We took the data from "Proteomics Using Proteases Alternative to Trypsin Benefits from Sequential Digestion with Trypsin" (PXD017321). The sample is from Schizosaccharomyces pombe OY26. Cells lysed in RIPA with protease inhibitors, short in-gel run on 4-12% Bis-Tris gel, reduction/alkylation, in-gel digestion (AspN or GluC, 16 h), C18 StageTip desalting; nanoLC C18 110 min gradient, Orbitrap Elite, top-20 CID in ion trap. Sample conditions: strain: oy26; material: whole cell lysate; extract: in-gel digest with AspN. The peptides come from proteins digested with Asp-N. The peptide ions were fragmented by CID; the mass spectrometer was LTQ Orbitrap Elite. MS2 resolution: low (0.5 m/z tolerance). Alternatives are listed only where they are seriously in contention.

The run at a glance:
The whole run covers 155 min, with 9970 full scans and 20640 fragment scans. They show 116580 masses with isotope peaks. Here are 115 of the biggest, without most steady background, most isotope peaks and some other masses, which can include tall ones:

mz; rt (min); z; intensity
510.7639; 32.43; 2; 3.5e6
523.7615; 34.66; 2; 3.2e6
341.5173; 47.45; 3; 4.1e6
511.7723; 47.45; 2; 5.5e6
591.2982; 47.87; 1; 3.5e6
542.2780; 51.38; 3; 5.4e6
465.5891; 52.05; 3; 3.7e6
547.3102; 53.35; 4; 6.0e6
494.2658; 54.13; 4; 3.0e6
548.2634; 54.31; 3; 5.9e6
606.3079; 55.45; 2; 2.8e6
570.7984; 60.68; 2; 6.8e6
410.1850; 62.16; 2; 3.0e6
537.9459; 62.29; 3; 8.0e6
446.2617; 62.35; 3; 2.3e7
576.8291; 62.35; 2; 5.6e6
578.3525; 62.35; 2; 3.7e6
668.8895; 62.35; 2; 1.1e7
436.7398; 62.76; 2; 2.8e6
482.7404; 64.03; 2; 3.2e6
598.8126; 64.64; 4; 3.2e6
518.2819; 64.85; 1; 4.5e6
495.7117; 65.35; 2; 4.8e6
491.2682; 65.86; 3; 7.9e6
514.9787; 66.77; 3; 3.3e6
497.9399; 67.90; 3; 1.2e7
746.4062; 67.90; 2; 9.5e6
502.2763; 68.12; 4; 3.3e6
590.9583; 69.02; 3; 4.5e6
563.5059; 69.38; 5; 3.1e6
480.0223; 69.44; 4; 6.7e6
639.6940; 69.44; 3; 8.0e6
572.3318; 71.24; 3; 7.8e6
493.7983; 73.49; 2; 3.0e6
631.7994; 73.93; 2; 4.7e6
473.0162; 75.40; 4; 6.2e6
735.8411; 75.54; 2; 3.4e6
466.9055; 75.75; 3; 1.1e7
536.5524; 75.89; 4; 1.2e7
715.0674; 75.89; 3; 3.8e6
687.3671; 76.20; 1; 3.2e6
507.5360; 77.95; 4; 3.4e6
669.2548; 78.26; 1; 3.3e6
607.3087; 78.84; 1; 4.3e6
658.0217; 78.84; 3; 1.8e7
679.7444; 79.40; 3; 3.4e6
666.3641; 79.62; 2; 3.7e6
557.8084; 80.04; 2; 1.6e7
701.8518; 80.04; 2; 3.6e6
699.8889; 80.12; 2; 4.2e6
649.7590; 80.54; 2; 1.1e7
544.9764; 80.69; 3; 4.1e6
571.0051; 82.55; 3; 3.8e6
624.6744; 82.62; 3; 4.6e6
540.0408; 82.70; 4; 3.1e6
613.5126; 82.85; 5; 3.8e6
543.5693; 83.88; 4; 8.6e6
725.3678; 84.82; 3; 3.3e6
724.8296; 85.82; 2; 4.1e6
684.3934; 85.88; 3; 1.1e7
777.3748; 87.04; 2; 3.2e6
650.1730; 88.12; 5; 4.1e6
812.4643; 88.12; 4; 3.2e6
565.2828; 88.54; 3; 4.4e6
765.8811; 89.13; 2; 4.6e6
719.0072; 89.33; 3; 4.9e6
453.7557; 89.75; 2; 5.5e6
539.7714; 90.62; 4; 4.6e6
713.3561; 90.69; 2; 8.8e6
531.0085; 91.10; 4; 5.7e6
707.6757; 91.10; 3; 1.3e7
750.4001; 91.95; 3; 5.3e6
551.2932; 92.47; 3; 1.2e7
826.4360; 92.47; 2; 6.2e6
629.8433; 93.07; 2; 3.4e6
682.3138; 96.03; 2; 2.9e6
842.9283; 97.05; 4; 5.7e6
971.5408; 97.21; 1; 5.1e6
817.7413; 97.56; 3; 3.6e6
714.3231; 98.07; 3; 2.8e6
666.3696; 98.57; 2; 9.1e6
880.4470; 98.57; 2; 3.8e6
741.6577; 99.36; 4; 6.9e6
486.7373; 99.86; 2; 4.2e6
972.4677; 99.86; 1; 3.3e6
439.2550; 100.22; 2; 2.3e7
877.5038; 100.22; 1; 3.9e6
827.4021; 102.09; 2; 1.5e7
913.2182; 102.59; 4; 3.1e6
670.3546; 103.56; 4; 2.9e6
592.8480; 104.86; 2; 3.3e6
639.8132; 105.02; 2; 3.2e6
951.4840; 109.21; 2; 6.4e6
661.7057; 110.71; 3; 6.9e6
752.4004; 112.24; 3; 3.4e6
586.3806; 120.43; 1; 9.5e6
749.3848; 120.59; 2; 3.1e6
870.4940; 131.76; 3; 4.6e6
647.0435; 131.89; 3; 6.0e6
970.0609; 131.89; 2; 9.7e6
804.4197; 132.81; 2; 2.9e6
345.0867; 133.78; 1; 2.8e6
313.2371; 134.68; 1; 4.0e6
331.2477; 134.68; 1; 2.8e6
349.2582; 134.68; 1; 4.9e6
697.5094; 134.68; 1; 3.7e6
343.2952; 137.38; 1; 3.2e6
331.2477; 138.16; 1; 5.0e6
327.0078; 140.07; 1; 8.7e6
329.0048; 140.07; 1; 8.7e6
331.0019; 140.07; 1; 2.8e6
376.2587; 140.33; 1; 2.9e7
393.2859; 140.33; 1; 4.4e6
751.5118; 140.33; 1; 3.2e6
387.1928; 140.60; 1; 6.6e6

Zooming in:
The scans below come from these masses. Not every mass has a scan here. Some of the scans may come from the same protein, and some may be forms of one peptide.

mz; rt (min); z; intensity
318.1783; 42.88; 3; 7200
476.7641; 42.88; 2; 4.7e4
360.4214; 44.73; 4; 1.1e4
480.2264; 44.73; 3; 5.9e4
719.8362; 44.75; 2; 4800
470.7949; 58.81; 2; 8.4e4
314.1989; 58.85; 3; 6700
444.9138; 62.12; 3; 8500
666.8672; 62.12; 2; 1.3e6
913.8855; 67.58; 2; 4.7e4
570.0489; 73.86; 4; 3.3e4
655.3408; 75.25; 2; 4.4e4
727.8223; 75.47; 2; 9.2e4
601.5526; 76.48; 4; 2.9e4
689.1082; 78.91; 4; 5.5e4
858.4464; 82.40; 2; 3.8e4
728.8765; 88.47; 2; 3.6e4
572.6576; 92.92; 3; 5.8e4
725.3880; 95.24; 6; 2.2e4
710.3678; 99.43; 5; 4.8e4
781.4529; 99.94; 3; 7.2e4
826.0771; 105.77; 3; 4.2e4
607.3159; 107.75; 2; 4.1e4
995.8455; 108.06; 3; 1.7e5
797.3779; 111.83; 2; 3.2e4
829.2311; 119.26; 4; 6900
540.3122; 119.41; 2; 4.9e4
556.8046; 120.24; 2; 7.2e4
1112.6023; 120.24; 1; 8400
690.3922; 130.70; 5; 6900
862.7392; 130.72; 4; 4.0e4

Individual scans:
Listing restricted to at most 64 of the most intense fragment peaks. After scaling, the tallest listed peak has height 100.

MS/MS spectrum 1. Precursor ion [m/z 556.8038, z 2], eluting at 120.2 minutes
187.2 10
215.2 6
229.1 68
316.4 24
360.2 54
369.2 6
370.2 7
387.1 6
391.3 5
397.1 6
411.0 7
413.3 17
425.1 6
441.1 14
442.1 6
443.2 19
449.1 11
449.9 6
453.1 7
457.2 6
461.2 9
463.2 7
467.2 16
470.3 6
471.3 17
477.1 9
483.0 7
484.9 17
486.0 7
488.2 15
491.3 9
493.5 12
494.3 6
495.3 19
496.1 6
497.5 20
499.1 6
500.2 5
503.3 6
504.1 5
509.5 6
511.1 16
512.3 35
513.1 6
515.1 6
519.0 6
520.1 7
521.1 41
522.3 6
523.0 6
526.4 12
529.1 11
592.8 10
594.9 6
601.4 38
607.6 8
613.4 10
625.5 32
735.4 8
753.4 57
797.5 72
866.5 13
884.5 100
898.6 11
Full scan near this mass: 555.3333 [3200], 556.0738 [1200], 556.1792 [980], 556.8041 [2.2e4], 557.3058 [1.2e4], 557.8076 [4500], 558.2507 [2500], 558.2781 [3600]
Proposed peptide: DVTPVLQMPL
Estimated confidence: near certain, 99%
Source protein: Extragenic suppressor of kinetochore protein 1 (ekc1, O74511)
Labelled peaks: b(8) = 884.5; y(7) = 797.5; y(2) = 229.1; b(7) = 753.4; y(3) = 360.2; y(5) = 601.4; b(5) = 512.3; b(6) = 625.5; b(3) = 316.4; y(4)-NH3 = 471.3; b(4) = 413.3; y(4) = 488.2; b(8)-H2O = 866.5; y(8) = 898.6; a(2) = 187.2; b(7)-H2O = 735.4; y(4)-H2O = 470.3; b(2) = 215.2

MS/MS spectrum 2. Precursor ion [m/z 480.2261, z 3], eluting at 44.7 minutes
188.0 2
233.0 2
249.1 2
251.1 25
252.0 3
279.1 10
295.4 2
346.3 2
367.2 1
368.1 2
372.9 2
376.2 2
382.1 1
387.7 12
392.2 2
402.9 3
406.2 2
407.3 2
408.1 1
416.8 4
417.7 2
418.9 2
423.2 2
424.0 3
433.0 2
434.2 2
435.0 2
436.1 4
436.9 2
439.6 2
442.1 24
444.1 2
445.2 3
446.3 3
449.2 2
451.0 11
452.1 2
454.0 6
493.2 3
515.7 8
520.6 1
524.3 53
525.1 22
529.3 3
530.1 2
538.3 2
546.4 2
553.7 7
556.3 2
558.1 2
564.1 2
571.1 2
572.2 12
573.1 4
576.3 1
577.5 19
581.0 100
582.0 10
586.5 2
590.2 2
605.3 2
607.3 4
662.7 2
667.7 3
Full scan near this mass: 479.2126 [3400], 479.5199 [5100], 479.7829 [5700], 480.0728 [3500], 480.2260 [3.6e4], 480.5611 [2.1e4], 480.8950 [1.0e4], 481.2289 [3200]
Proposed peptide: DYLFRHNSC(+57.02)AR
Estimated confidence: near certain, 99%
Source protein: Extragenic suppressor of kinetochore protein 1 (ekc1, O74511)
Labelled peaks: y(9)++ = 581.0; y(8)++ = 524.3; a(2) = 251.1; y(10)+++ or y(7)-H2O++ = 442.1; y(9)-NH3++ or y(9)-H2O++ = 572.2; y(9)+++ = 387.7; y(7)++ = 451.0; b(2) = 279.1; y(5) = 607.3; y(4) = 493.2; y(3) = 406.2

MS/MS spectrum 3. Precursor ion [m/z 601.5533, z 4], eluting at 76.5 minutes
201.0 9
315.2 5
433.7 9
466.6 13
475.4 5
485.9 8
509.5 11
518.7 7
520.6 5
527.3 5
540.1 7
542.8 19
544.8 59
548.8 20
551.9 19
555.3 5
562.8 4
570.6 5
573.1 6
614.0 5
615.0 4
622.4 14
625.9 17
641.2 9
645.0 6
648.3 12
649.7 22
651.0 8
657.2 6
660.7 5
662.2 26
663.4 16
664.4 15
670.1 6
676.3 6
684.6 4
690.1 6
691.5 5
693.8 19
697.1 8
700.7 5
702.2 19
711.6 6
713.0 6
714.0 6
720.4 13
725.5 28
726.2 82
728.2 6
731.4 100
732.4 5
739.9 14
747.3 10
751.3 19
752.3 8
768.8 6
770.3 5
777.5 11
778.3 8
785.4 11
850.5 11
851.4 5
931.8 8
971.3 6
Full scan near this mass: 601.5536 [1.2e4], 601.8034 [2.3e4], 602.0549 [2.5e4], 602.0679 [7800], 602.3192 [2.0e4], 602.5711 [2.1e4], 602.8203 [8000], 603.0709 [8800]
Proposed peptide: DLPHWERTGKYAVVEFC(+57.02)PKA
Estimated confidence: near certain, 99%
Source protein: Damage-control phosphatase SPAC806.04c (SPAC806.04c, Q9UT55)
Labelled peaks: y(6) = 751.3; y(17)+++ = 693.8; y(14)+++ = 542.8; b(14)+++ = 551.9; y(5) = 622.4; y(7) = 850.5; b(13)++ = 777.5; a(2) or y(2)-NH3 = 201.0; b(12)+++ = 485.9; y(6) M+1 = 752.3; b(12)++ = 728.2; y(16)++ = 971.3; y(7) M+1 = 851.4; y(3) = 315.2

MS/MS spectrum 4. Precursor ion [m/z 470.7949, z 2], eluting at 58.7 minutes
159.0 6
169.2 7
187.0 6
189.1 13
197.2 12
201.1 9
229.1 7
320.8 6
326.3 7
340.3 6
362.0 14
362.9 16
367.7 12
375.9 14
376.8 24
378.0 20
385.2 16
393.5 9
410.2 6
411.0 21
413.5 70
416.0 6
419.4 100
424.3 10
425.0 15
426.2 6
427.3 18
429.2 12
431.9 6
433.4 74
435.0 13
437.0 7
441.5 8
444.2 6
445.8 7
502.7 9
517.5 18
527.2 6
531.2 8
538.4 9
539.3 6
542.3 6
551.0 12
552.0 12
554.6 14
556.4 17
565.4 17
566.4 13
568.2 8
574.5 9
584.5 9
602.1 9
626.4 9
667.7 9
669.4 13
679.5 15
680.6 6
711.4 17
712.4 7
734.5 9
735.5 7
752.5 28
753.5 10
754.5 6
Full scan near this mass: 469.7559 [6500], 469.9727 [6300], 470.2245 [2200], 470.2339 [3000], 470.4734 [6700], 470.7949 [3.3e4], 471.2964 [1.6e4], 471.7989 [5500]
Proposed peptide: DAKKLPVIG
Estimated confidence: near certain, 99%
Source protein: Extragenic suppressor of kinetochore protein 1 (ekc1, O74511)
Labelled peaks: b(8)++ = 433.4; y(8)++ = 413.5; b(7) = 752.5; b(5) = 556.4; y(4) = 385.2; y(2) = 189.1; b(7) M+1 = 753.5; y(6) = 626.4; b(7)-H2O = 734.5; b(5)-H2O = 538.4; b(2)-H2O = 169.2; a(2) = 159.0; b(2) = 187.0

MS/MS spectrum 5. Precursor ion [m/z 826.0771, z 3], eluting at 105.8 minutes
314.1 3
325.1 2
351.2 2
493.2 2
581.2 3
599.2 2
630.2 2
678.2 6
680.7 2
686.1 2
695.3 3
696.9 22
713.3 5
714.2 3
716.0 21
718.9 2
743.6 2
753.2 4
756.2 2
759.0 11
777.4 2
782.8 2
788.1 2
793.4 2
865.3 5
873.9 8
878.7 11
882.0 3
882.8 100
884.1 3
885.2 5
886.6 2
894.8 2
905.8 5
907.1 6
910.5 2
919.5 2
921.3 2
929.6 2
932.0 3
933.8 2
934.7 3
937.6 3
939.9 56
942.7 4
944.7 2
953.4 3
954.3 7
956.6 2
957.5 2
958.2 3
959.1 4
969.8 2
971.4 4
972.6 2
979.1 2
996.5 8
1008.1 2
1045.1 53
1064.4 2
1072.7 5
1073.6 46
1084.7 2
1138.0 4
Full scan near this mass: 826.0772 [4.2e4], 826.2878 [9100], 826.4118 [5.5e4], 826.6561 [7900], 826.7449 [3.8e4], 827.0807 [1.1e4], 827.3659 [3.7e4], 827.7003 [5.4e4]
Proposed peptide: DSEGPLNPLQASYFAKVNEHFL
Estimated confidence: very likely, 90%
Source protein: Extragenic suppressor of kinetochore protein 1 (ekc1, O74511)
Labelled peaks: y(15)++ = 882.8; y(16)++ = 939.9; y(18)+++ = 696.9; y(19)+++ = 716.0; y(20)+++ = 759.0; b(7)-H2O = 695.3; b(3)-H2O = 314.1; y(13)++ = 777.4; b(6) = 599.2; y(8) = 957.5

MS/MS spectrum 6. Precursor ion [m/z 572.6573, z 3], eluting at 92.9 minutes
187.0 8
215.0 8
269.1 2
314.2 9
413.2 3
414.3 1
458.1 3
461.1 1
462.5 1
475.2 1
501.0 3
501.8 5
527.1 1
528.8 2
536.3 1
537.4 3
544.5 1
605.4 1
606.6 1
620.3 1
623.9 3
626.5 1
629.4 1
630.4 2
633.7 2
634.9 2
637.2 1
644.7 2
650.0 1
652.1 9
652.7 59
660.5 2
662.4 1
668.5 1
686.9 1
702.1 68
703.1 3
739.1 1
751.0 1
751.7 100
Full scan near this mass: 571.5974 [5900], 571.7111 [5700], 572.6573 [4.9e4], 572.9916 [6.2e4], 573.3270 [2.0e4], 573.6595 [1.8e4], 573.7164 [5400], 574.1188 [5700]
Proposed peptide: DVVVGLPDGLYEKIAK
Estimated confidence: very likely, 90%
Source protein: Damage-control phosphatase SPAC806.04c (SPAC806.04c, Q9UT55)
Labelled peaks: y(14)++ = 751.7; y(13)++ = 702.1; y(12)++ = 652.7; b(3) = 314.2; b(2) = 215.0; a(2) = 187.0; b(4) = 413.2; y(11)++ = 623.9; b(4) M+1 = 414.3

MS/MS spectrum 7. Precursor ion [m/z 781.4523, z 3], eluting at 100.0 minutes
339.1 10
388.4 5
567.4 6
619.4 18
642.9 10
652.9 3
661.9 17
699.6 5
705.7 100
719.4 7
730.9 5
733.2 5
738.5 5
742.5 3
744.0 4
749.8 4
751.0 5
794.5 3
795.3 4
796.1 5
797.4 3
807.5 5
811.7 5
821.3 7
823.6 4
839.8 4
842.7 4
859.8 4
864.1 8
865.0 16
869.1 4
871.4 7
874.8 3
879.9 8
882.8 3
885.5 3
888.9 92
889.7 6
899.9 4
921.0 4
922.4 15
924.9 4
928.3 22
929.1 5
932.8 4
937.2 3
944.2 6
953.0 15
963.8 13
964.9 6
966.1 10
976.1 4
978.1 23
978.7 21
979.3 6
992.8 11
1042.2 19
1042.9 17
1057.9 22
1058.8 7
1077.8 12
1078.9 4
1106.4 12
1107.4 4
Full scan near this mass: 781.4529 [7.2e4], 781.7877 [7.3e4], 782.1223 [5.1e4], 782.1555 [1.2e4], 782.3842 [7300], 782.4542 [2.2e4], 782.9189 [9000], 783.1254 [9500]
Proposed peptide: DIPLQPPVKPGESRTLLIQAGL
Estimated confidence: very likely, 90%
Source protein: Dolichyl-diphosphooligosaccharide--protein glycosyltransferase subunit 1 (ost1, Q10176)
Labelled peaks: y(20)+++ = 705.7; y(17)++ = 888.9; b(18)++ = 978.1; y(20)++ = 1057.9; b(19)++ = 1042.2; b(16)++ = 865.0; y(18)++ = 953.0; b(21)++ = 1106.4; b(20)++ = 1077.8; b(5) = 567.4; y(4) = 388.4

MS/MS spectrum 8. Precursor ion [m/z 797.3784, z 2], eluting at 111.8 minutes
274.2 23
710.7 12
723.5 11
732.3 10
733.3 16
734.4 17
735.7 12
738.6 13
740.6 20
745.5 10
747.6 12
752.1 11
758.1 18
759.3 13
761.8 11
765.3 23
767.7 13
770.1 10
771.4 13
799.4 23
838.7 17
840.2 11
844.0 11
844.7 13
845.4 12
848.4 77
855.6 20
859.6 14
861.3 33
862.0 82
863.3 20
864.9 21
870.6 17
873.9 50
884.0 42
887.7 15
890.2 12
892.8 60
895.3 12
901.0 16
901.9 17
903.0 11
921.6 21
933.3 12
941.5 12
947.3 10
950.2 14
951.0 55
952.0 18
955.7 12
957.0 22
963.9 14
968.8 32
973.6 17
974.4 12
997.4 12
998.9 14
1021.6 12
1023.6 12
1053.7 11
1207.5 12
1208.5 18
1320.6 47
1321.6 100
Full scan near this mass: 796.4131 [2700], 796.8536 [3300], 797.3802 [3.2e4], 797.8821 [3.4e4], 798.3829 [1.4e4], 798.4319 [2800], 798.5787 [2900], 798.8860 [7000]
Proposed peptide: DYILEVDETEIPSA
Estimated confidence: very likely, 85%
Source protein: Extragenic suppressor of kinetochore protein 1 (ekc1, O74511)
Labelled peaks: b(7) = 848.4; b(11) = 1320.6; y(8) = 861.3; y(3) = 274.2; b(6) = 733.3; b(10) = 1207.5

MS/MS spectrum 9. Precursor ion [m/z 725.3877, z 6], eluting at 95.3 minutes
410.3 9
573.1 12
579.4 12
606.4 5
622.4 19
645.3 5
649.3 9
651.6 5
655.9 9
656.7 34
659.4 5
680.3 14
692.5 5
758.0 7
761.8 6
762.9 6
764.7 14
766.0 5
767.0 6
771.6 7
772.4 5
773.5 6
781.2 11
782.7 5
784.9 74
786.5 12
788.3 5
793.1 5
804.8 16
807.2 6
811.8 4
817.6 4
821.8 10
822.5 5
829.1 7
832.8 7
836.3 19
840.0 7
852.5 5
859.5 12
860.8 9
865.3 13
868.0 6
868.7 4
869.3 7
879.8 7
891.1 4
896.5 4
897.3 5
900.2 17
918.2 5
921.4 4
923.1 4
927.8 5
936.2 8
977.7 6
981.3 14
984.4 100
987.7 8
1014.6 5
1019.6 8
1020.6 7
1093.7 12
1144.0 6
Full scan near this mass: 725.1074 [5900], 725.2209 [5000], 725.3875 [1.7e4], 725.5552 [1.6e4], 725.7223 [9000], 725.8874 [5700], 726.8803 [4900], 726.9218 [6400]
Proposed peptide: no peptide assigned

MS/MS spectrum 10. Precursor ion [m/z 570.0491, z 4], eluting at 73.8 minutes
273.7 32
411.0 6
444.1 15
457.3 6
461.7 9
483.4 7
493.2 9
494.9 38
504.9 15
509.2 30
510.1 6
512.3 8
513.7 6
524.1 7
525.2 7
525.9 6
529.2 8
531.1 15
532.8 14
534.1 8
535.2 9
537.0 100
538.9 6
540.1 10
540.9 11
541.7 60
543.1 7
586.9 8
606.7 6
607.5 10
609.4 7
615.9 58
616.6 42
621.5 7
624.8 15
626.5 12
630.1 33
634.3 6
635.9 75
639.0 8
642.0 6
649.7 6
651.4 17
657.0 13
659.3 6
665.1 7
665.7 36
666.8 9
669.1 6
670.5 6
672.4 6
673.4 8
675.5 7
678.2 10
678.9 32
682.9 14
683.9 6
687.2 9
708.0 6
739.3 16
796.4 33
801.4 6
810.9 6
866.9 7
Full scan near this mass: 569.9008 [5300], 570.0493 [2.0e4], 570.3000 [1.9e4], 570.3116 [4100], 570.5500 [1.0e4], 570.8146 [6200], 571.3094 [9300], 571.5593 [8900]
Proposed peptide: DEKWQNFVNKTLVETRNR
Estimated confidence: near certain, 99%
Source protein: Extragenic suppressor of kinetochore protein 1 (ekc1, O74511)
Labelled peaks: y(15)+++ = 635.9; y(10)++ = 615.9; y(8)++ = 494.9; y(11)++ = 665.7; y(13)++ = 796.4; y(4)++ = 273.7; y(12)++ = 739.3; y(11)+++ or y(7)++ = 444.1; y(12)+++ = 493.2; b(5) = 687.2; b(13)+++ = 535.2; y(5) = 675.5; b(6) = 801.4

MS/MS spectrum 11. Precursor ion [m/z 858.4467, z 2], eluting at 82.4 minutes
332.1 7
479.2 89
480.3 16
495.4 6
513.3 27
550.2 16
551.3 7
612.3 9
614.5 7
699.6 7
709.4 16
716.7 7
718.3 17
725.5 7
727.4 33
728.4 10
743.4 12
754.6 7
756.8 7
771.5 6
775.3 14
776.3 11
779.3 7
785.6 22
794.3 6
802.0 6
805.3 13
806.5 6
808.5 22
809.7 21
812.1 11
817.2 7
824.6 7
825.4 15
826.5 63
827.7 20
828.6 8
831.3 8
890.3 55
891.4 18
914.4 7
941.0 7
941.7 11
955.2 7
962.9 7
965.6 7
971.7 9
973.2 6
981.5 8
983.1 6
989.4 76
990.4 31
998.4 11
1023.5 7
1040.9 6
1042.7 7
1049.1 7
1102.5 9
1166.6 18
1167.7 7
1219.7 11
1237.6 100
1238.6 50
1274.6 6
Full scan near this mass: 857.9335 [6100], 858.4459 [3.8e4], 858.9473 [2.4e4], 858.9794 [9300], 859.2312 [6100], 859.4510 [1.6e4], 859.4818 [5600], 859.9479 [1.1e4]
Proposed peptide: no peptide assigned

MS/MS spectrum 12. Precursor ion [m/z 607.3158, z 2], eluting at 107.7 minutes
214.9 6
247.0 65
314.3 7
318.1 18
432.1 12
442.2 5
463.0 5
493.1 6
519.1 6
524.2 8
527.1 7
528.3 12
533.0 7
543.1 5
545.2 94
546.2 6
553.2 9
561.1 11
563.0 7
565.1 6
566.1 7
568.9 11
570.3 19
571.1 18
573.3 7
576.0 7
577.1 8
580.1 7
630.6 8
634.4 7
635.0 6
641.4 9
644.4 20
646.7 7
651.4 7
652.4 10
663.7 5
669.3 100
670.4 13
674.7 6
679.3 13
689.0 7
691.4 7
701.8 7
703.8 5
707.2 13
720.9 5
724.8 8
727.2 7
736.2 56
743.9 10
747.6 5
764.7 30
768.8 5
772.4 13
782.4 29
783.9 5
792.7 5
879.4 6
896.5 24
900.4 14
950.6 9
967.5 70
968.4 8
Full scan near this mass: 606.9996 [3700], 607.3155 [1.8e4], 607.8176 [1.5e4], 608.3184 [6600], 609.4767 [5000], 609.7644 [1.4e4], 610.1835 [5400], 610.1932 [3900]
Proposed peptide: DVVQQVLNAPM
Estimated confidence: near certain, 99%
Source protein: Extragenic suppressor of kinetochore protein 1 (ekc1, O74511)
Labelled peaks: b(6) = 669.3; y(5) = 545.2; b(9) = 967.5; y(2) = 247.0; b(7) = 782.4; b(8) = 896.5; y(6) = 644.4; b(5) = 570.3; y(3) = 318.1; y(8) = 900.4; b(6) M+1 = 670.4; y(7) = 772.4; y(5)-NH3 = 528.3; y(4) = 432.1; b(6)-NH3 = 652.4; a(6) = 641.4; b(5)-NH3 = 553.2; b(9) M+1 = 968.4; b(3) = 314.3; y(5) M+1 = 546.2; b(8)-NH3 = 879.4; b(4) = 442.2

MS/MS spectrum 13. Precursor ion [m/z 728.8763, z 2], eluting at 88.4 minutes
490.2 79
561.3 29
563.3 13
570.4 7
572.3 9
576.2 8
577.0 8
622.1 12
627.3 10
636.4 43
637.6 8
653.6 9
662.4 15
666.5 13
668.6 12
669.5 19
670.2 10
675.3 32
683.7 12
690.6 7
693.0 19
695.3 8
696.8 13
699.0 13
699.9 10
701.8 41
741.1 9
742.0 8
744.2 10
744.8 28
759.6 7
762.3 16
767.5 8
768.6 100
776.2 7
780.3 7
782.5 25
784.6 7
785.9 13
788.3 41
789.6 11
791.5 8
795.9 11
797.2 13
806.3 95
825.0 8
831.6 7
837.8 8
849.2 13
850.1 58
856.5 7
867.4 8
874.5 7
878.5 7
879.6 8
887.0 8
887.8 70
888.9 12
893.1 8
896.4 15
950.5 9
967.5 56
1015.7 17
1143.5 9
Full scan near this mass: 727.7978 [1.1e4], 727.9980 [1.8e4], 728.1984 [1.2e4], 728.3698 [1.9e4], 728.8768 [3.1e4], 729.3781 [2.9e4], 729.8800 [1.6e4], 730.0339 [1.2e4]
Against scan 12, the neutral mass is about 243.12 Da heavier. Recurring here: that scan's b(5), b(6), b(7), b(8) and b(9). Shifted by that mass: that scan's y(2) to 490.2 (y(4) here), y(3) to 561.3 (y(5) here), y(4) to 675.3 (y(6) here), y(5) to 788.3 (y(7) here), y(6) to 887.8 (y(8) here).
Proposed peptide: DVVQQVLNAPMDK
Estimated confidence: near certain, 99%
Source protein: Extragenic suppressor of kinetochore protein 1 (ekc1, O74511)
Labelled peaks: y(4) = 490.2; y(8) = 887.8; b(9) = 967.5; y(7) = 788.3; y(6) = 675.3; y(5) = 561.3; b(7) = 782.5; b(6) = 669.5; y(9) = 1015.7; b(8) = 896.4; y(11)++ = 622.1; y(8) M+1 = 888.9; y(10) = 1143.5; b(9)-NH3 = 950.5; b(8)-NH3 = 879.6; b(5) = 570.4; b(8)-H2O = 878.5

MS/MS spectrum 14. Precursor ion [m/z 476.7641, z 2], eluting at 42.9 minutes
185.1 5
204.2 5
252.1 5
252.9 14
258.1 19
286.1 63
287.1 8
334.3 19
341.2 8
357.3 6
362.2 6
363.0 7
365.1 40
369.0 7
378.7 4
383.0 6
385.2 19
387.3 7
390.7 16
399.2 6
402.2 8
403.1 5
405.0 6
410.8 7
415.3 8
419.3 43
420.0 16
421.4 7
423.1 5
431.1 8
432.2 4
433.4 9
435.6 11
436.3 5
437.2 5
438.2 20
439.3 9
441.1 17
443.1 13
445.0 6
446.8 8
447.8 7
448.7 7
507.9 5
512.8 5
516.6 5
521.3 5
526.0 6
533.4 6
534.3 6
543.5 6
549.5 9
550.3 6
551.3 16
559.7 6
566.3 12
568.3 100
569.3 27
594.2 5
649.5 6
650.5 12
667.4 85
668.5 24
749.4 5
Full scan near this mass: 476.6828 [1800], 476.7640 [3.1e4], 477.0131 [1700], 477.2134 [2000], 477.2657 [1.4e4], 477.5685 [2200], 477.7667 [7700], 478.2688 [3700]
Proposed peptide: DGLVLNHGK
Estimated confidence: near certain, 99%
Source protein: Extragenic suppressor of kinetochore protein 1 (ekc1, O74511)
Labelled peaks: y(5) = 568.3; y(6) = 667.4; b(3) = 286.1; y(8)++ = 419.3; y(5) M+1 = 569.3; y(6) M+1 = 668.5; y(4)-NH3 = 438.2; a(3) = 258.1; y(6)++ = 334.3; b(4) = 385.2; y(7)++ = 390.7; y(5)-NH3 = 551.3; y(3) = 341.2; a(4) = 357.3; y(2) = 204.2; b(7) = 749.4

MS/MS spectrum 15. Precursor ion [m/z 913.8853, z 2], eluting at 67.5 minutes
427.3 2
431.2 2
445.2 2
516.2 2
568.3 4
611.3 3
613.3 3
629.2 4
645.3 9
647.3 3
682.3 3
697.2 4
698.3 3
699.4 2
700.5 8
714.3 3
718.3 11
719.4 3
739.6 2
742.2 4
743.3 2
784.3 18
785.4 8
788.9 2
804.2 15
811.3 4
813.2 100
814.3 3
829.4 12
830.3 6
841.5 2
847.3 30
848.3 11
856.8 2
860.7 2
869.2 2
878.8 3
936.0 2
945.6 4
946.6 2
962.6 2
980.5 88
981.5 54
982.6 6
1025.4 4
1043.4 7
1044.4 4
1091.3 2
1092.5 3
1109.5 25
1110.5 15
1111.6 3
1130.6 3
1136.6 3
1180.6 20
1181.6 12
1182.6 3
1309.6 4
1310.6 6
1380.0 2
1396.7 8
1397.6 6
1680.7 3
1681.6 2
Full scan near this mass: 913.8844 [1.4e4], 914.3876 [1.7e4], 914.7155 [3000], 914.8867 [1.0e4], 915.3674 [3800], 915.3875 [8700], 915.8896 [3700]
Proposed peptide: DSPMSEAEPVSEEEYK
Estimated confidence: near certain, 99%
Source protein: Extragenic suppressor of kinetochore protein 1 (ekc1, O74511)
Labelled peaks: y(14)++ = 813.2; y(8) = 980.5; y(8) M+1 = 981.5; b(8) = 847.3; y(9) = 1109.5; y(10) = 1180.6; y(6) = 784.3; y(9) M+1 = 1110.5; b(8)-H2O = 829.4; y(10) M+1 = 1181.6; b(8) M+1 = 848.3; b(7) = 718.3; y(12) = 1396.7; y(6) M+1 = 785.4; b(10) = 1043.4; y(12) M+1 = 1397.6; b(6)-H2O = 629.2; y(11) = 1309.6; b(10) M+1 = 1044.4; b(10)-H2O = 1025.4; y(4) = 568.3; y(5) = 697.2; b(7) M+1 = 719.4; b(15) = 1680.7; b(6) = 647.3; y(9)-NH3 = 1092.5; b(11) = 1130.6; b(15) M+1 = 1681.6; b(4) = 431.2

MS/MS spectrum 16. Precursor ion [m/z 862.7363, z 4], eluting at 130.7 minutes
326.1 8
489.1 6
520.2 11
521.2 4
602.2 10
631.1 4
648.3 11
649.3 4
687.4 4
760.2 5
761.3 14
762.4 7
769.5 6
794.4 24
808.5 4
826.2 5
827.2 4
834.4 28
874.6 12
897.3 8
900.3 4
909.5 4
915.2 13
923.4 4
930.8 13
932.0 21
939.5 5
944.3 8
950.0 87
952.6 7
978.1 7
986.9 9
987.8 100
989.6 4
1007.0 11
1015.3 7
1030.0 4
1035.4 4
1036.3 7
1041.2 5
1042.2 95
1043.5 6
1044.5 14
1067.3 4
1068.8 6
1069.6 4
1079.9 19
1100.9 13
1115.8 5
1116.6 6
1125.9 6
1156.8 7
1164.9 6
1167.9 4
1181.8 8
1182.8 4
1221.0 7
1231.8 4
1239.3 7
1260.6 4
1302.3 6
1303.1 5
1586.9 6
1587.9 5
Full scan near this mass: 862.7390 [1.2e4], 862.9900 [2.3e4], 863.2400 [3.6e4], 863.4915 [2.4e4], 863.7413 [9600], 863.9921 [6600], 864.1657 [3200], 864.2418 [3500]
Proposed peptide: DPIYLGTMLRLFAEKIPVFQKILLKPSTES
Estimated confidence: very likely, 90%
Source protein: Extragenic suppressor of kinetochore protein 1 (ekc1, O74511)
Labelled peaks: y(25)+++ = 950.0; y(14)++ = 794.4; y(7) = 761.3; y(24)+++ = 930.8; y(8) = 874.6; y(5) = 520.2; y(6) = 648.3; b(5) = 602.2; b(3) = 326.1; y(7) M+1 = 762.4; b(4) = 489.1; y(14) = 1586.9; y(14) M+1 = 1587.9; y(6) M+1 = 649.3; y(5) M+1 = 521.2

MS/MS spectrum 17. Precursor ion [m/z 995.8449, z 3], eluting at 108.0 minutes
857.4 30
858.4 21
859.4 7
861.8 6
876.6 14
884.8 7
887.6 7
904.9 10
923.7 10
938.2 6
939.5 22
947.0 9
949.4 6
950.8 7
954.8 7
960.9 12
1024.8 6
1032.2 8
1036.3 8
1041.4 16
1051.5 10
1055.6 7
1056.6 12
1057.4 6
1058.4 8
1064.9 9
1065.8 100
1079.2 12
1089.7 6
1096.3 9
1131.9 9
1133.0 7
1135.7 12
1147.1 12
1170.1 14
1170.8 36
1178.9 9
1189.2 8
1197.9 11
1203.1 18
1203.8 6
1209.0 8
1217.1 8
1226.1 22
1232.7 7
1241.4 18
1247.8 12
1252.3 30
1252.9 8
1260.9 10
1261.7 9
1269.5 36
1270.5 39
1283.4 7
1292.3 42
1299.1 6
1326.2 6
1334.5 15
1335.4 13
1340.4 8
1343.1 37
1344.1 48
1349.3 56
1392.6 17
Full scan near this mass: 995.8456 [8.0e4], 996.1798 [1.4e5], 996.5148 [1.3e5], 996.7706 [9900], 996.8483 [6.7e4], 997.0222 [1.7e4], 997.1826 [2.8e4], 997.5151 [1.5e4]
Proposed peptide: DSVFGSTTEVAQLKKNYFLPENIISNA
Estimated confidence: very likely, 90%
Source protein: Large ribosomal subunit protein uL4B (rpl401, Q9P784)
Labelled peaks: y(24)++ = 1343.1; y(23)++ = 1269.5; y(8) = 857.4; y(8) M+1 = 858.4; y(25)++ = 1392.6; y(19)++ = 1096.3

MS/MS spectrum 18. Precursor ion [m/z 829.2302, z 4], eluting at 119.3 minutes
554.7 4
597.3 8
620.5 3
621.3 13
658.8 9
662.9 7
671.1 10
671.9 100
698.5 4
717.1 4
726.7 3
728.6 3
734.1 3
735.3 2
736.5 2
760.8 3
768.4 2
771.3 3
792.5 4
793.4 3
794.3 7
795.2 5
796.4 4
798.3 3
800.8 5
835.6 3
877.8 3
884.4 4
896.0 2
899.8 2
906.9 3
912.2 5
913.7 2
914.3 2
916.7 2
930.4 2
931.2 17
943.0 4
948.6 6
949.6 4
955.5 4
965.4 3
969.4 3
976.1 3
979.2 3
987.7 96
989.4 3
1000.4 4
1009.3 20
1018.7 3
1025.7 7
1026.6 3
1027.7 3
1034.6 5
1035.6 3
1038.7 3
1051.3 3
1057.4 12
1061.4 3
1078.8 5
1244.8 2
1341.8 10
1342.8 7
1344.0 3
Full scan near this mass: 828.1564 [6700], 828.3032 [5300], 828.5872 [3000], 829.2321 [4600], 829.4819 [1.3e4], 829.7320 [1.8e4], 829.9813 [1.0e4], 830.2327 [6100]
Proposed peptide: DLVVKEVELPKISPLQALPPLPLEKLYGSQ
Estimated confidence: very likely, 90%
Source protein: Vacuolar protein-sorting protein bro1 (bro1, O13783)
Labelled peaks: y(12)++ = 671.9; y(12) = 1341.8; b(18)+++ = 658.8; b(16)+++ = 597.3; y(12) M+1 = 1342.8; b(9) = 1025.7; y(9) = 1034.6; b(9) M+1 = 1026.6; y(11) = 1244.8

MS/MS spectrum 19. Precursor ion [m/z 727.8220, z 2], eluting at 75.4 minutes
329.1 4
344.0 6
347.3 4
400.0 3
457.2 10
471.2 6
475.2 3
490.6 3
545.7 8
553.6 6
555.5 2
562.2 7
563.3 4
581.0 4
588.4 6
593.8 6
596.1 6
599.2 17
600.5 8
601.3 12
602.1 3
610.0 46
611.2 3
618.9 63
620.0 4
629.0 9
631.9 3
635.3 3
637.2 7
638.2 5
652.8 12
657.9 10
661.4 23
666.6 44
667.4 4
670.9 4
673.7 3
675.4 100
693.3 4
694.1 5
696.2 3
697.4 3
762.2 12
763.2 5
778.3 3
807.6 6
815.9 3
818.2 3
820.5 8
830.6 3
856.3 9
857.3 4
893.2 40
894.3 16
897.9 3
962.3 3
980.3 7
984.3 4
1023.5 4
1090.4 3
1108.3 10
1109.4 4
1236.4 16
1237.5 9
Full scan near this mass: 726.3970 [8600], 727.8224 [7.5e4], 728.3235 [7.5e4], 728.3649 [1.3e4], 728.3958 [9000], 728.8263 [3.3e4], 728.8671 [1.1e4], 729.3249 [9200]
Proposed peptide: DHFAQYMSQQIS
Estimated confidence: near certain, 99%
Source protein: Extragenic suppressor of kinetochore protein 1 (ekc1, O74511)
Labelled peaks: b(11)++ = 675.4; b(10)++ = 618.9; b(7) = 893.2; y(11)-H2O++ = 661.4; b(5) = 599.2; b(7) M+1 = 894.3; b(10) = 1236.4; b(6) = 762.2; y(4)-H2O = 457.2; b(9) = 1108.3; y(7) = 856.3; b(10) M+1 = 1237.5; y(5) = 562.2; b(8) = 980.3; b(4) = 471.2; b(6) M+1 = 763.2; y(7) M+1 = 857.3; y(6) = 693.3; b(9) M+1 = 1109.4; y(8) = 984.3; y(3)-H2O = 329.1; b(9)-H2O = 1090.4; y(4) = 475.2; b(3) = 400.0; b(8)-H2O = 962.3

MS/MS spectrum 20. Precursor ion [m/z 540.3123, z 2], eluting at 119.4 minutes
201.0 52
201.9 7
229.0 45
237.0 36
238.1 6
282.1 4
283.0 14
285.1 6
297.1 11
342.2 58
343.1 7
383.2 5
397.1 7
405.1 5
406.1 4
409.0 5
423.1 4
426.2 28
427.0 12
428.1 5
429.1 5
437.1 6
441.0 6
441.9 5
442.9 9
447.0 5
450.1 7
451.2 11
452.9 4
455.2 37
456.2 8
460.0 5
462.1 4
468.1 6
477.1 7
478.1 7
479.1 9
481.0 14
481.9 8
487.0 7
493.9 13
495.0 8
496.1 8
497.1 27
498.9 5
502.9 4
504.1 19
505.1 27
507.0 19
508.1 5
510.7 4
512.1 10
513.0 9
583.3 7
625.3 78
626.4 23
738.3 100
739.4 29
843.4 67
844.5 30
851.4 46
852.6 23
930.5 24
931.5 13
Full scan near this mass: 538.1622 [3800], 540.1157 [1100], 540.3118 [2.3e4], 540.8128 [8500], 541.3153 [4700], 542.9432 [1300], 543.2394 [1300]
Proposed peptide: DLLLKFISM
Estimated confidence: near certain, 99%
Source protein: Extragenic suppressor of kinetochore protein 1 (ekc1, O74511)
Labelled peaks: y(6) = 738.3; y(5) = 625.3; b(7) = 843.4; b(3) = 342.2; a(2) = 201.0; y(7) = 851.4; b(2) = 229.0; b(4) = 455.2; y(2) = 237.0; b(7) M+1 = 844.5; y(6) M+1 = 739.4; y(7)++ = 426.2; y(4) = 497.1; b(8) = 930.5; y(5) M+1 = 626.4; b(8) M+1 = 931.5; y(4)-H2O = 479.1; b(4) M+1 = 456.2; b(5) = 583.3; b(4)-H2O = 437.1

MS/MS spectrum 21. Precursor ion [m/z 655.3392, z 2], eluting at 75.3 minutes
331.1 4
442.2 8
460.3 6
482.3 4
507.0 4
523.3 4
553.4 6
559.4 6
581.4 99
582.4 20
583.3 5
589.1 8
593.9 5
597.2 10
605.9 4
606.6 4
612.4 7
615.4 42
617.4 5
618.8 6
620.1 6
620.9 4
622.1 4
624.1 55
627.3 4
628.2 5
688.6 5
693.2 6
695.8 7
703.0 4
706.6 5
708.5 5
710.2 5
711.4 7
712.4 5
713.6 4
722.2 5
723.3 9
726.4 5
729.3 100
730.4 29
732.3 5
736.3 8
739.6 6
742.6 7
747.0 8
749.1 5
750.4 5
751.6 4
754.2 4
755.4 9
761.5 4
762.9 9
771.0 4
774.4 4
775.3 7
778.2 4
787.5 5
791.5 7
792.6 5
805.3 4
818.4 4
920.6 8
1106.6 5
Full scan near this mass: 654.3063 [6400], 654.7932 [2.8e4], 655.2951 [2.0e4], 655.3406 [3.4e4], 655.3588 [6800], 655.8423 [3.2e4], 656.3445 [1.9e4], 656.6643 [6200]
Proposed peptide: DRPLVPLEGEGQ
Estimated confidence: near certain, 99%
Source protein: Damage-control phosphatase SPAC806.04c (SPAC806.04c, Q9UT55)
Labelled peaks: y(7) = 729.3; b(5) = 581.4; y(6)-NH3 = 615.4; y(7) M+1 = 730.4; b(5) M+1 = 582.4; y(11)-H2O++ = 589.1; b(8) = 920.6; b(7) = 791.5; y(7)-H2O = 711.4; a(5) = 553.4; b(10) = 1106.6; b(7) M+1 = 792.6; b(4) = 482.3

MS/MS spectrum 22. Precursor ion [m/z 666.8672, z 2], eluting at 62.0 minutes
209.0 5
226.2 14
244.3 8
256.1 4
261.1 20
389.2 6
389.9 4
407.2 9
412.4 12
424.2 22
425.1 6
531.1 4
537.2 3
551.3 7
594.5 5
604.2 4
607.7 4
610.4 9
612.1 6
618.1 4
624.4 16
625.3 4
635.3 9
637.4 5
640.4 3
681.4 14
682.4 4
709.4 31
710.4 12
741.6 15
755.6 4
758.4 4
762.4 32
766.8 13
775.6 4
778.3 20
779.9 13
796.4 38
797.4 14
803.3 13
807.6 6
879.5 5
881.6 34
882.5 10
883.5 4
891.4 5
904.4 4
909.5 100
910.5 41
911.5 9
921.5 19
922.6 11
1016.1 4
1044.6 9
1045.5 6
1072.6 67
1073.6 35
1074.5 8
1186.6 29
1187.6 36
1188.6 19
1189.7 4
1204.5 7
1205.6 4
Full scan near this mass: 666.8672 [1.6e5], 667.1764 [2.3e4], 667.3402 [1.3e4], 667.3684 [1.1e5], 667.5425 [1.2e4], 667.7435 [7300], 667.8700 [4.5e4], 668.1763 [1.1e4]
Proposed peptide: (+42.01)-AAARPTVSIYNK
Estimated confidence: near certain, 99%
Source protein: Large ribosomal subunit protein uL4B (rpl401, Q9P784)
Labelled peaks: b(9) = 909.5; b(10) = 1072.6; b(9) M+1 = 910.5; b(8) = 796.4; b(10) M+1 = 1073.6; a(9) = 881.6; b(7) = 709.4; b(11) = 1186.6; y(3) = 424.2; y(2) = 261.1; b(8)-H2O = 778.3; y(8) = 921.5; y(5) = 624.4; a(7) = 681.4; b(8) M+1 = 797.4; b(7) M+1 = 710.4; y(8) M+1 = 922.6; b(6) or y(11)++ = 610.4; a(10) = 1044.6; y(3)-NH3 = 407.2; y(3) M+1 = 425.1; b(9)-H2O = 891.4; y(5) M+1 = 625.3; y(8)-NH3 = 904.4; b(3) = 256.1; y(4) = 537.2

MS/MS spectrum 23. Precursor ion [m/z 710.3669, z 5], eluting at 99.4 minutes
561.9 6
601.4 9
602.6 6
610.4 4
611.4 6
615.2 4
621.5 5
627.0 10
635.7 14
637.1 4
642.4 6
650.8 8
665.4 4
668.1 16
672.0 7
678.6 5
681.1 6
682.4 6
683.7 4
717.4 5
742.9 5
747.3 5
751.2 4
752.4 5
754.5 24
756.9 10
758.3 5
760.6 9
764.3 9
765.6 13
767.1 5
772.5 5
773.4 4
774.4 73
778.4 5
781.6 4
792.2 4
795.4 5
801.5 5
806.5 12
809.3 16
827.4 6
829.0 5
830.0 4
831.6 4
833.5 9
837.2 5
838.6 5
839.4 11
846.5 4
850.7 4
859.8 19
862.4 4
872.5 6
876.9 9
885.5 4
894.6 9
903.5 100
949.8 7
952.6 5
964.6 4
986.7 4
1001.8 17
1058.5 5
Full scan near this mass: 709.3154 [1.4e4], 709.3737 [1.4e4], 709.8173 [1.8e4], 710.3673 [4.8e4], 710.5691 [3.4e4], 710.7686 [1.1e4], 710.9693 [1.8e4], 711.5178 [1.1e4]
Proposed peptide: DRAKWYMGNFYNPVSTAIN(+0.98)RVVYSLPRNSK
Estimated confidence: long shot, 35%
Other candidates: DRAKWYMGNFYNPVSTAINRVVYSLPRNSK isolated at M+1, long shot, 30%; DRAKWYMGNFYN(+0.98)PVSTAINRVVYSLPRNSK, long shot, 15%; DRAKWYMGN(+0.98)FYNPVSTAINRVVYSLPRNSK, long shot, 5%
Source protein: Dolichyl-diphosphooligosaccharide--protein glycosyltransferase subunit 1 (ost1, Q10176)
Labelled peaks (best match): y(16)++ = 903.5; y(15)++ = 859.8; y(18)++ or b(17)++ = 1001.8; b(17)+++ or y(18)+++ = 668.1; b(10)++ or y(17)+++ = 635.7; y(20)+++ = 760.6; y(16)-H2O++ = 894.6; y(5) = 601.4; y(7) = 801.5; y(8) = 964.6

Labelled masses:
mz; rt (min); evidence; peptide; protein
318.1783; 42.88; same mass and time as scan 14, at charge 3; DGLVLNHGK; ekc1
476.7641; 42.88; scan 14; DGLVLNHGK; ekc1
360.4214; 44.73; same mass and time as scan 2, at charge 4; DYLFRHNSC(+57.02)AR; ekc1
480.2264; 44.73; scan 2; DYLFRHNSC(+57.02)AR; ekc1
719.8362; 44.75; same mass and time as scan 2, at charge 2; DYLFRHNSC(+57.02)AR; ekc1
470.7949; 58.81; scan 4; DAKKLPVIG; ekc1
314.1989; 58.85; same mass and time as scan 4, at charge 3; DAKKLPVIG; ekc1
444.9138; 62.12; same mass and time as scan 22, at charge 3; (+42.01)-AAARPTVSIYNK; rpl401
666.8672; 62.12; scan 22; (+42.01)-AAARPTVSIYNK; rpl401
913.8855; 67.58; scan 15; DSPMSEAEPVSEEEYK; ekc1
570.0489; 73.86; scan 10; DEKWQNFVNKTLVETRNR; ekc1
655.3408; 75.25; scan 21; DRPLVPLEGEGQ; SPAC806.04c
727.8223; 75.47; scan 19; DHFAQYMSQQIS; ekc1
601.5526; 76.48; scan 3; DLPHWERTGKYAVVEFC(+57.02)PKA; SPAC806.04c
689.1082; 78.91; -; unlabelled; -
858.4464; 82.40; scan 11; unlabelled; -
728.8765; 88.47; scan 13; DVVQQVLNAPMDK; ekc1
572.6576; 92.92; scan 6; DVVVGLPDGLYEKIAK; SPAC806.04c
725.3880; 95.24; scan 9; unlabelled; -
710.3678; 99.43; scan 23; DRAKWYMGNFYNPVSTAIN(+0.98)RVVYSLPRNSK (uncertain); ost1
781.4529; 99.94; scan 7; DIPLQPPVKPGESRTLLIQAGL; ost1
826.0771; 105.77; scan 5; DSEGPLNPLQASYFAKVNEHFL; ekc1
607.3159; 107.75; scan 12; DVVQQVLNAPM; ekc1
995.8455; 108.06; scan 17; DSVFGSTTEVAQLKKNYFLPENIISNA; rpl401
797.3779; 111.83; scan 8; DYILEVDETEIPSA; ekc1
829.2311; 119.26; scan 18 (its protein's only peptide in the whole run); DLVVKEVELPKISPLQALPPLPLEKLYGSQ; bro1 (rests on one peptide)
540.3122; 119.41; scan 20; DLLLKFISM; ekc1
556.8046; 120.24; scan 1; DVTPVLQMPL; ekc1
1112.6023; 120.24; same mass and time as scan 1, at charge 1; DVTPVLQMPL; ekc1
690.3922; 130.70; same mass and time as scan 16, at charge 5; DPIYLGTMLRLFAEKIPVFQKILLKPSTES; ekc1
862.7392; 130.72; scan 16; DPIYLGTMLRLFAEKIPVFQKILLKPSTES; ekc1

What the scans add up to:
- Scans 1, 2, 4, 5, 8, 10, 12, 13, 14, 15, 16, 19 and 20: 13 peptides of Extragenic suppressor of kinetochore protein 1 (ekc1, O74511). These scans cover residues 65-78, 124-145, 177-185, 296-305, 314-343, 396-406, 458-473, 505-513, 548-560, 633-650, 747-758 and 830-838 of its 838 residues.
- Scans 3, 6 and 21: 3 peptides of Damage-control phosphatase SPAC806.04c (SPAC806.04c, Q9UT55). These scans cover residues 76-87 and 403-438 of its 438 residues.
- Scans 7 and 23: 2 peptides of Dolichyl-diphosphooligosaccharide--protein glycosyltransferase subunit 1 (ost1, Q10176). These scans cover residues 95-116 and 251-280 of its 450 residues.
- Scans 17 and 22: 2 peptides of Large ribosomal subunit protein uL4B (rpl401, Q9P784). These scans cover residues 2-13 and 261-287 of its 363 residues.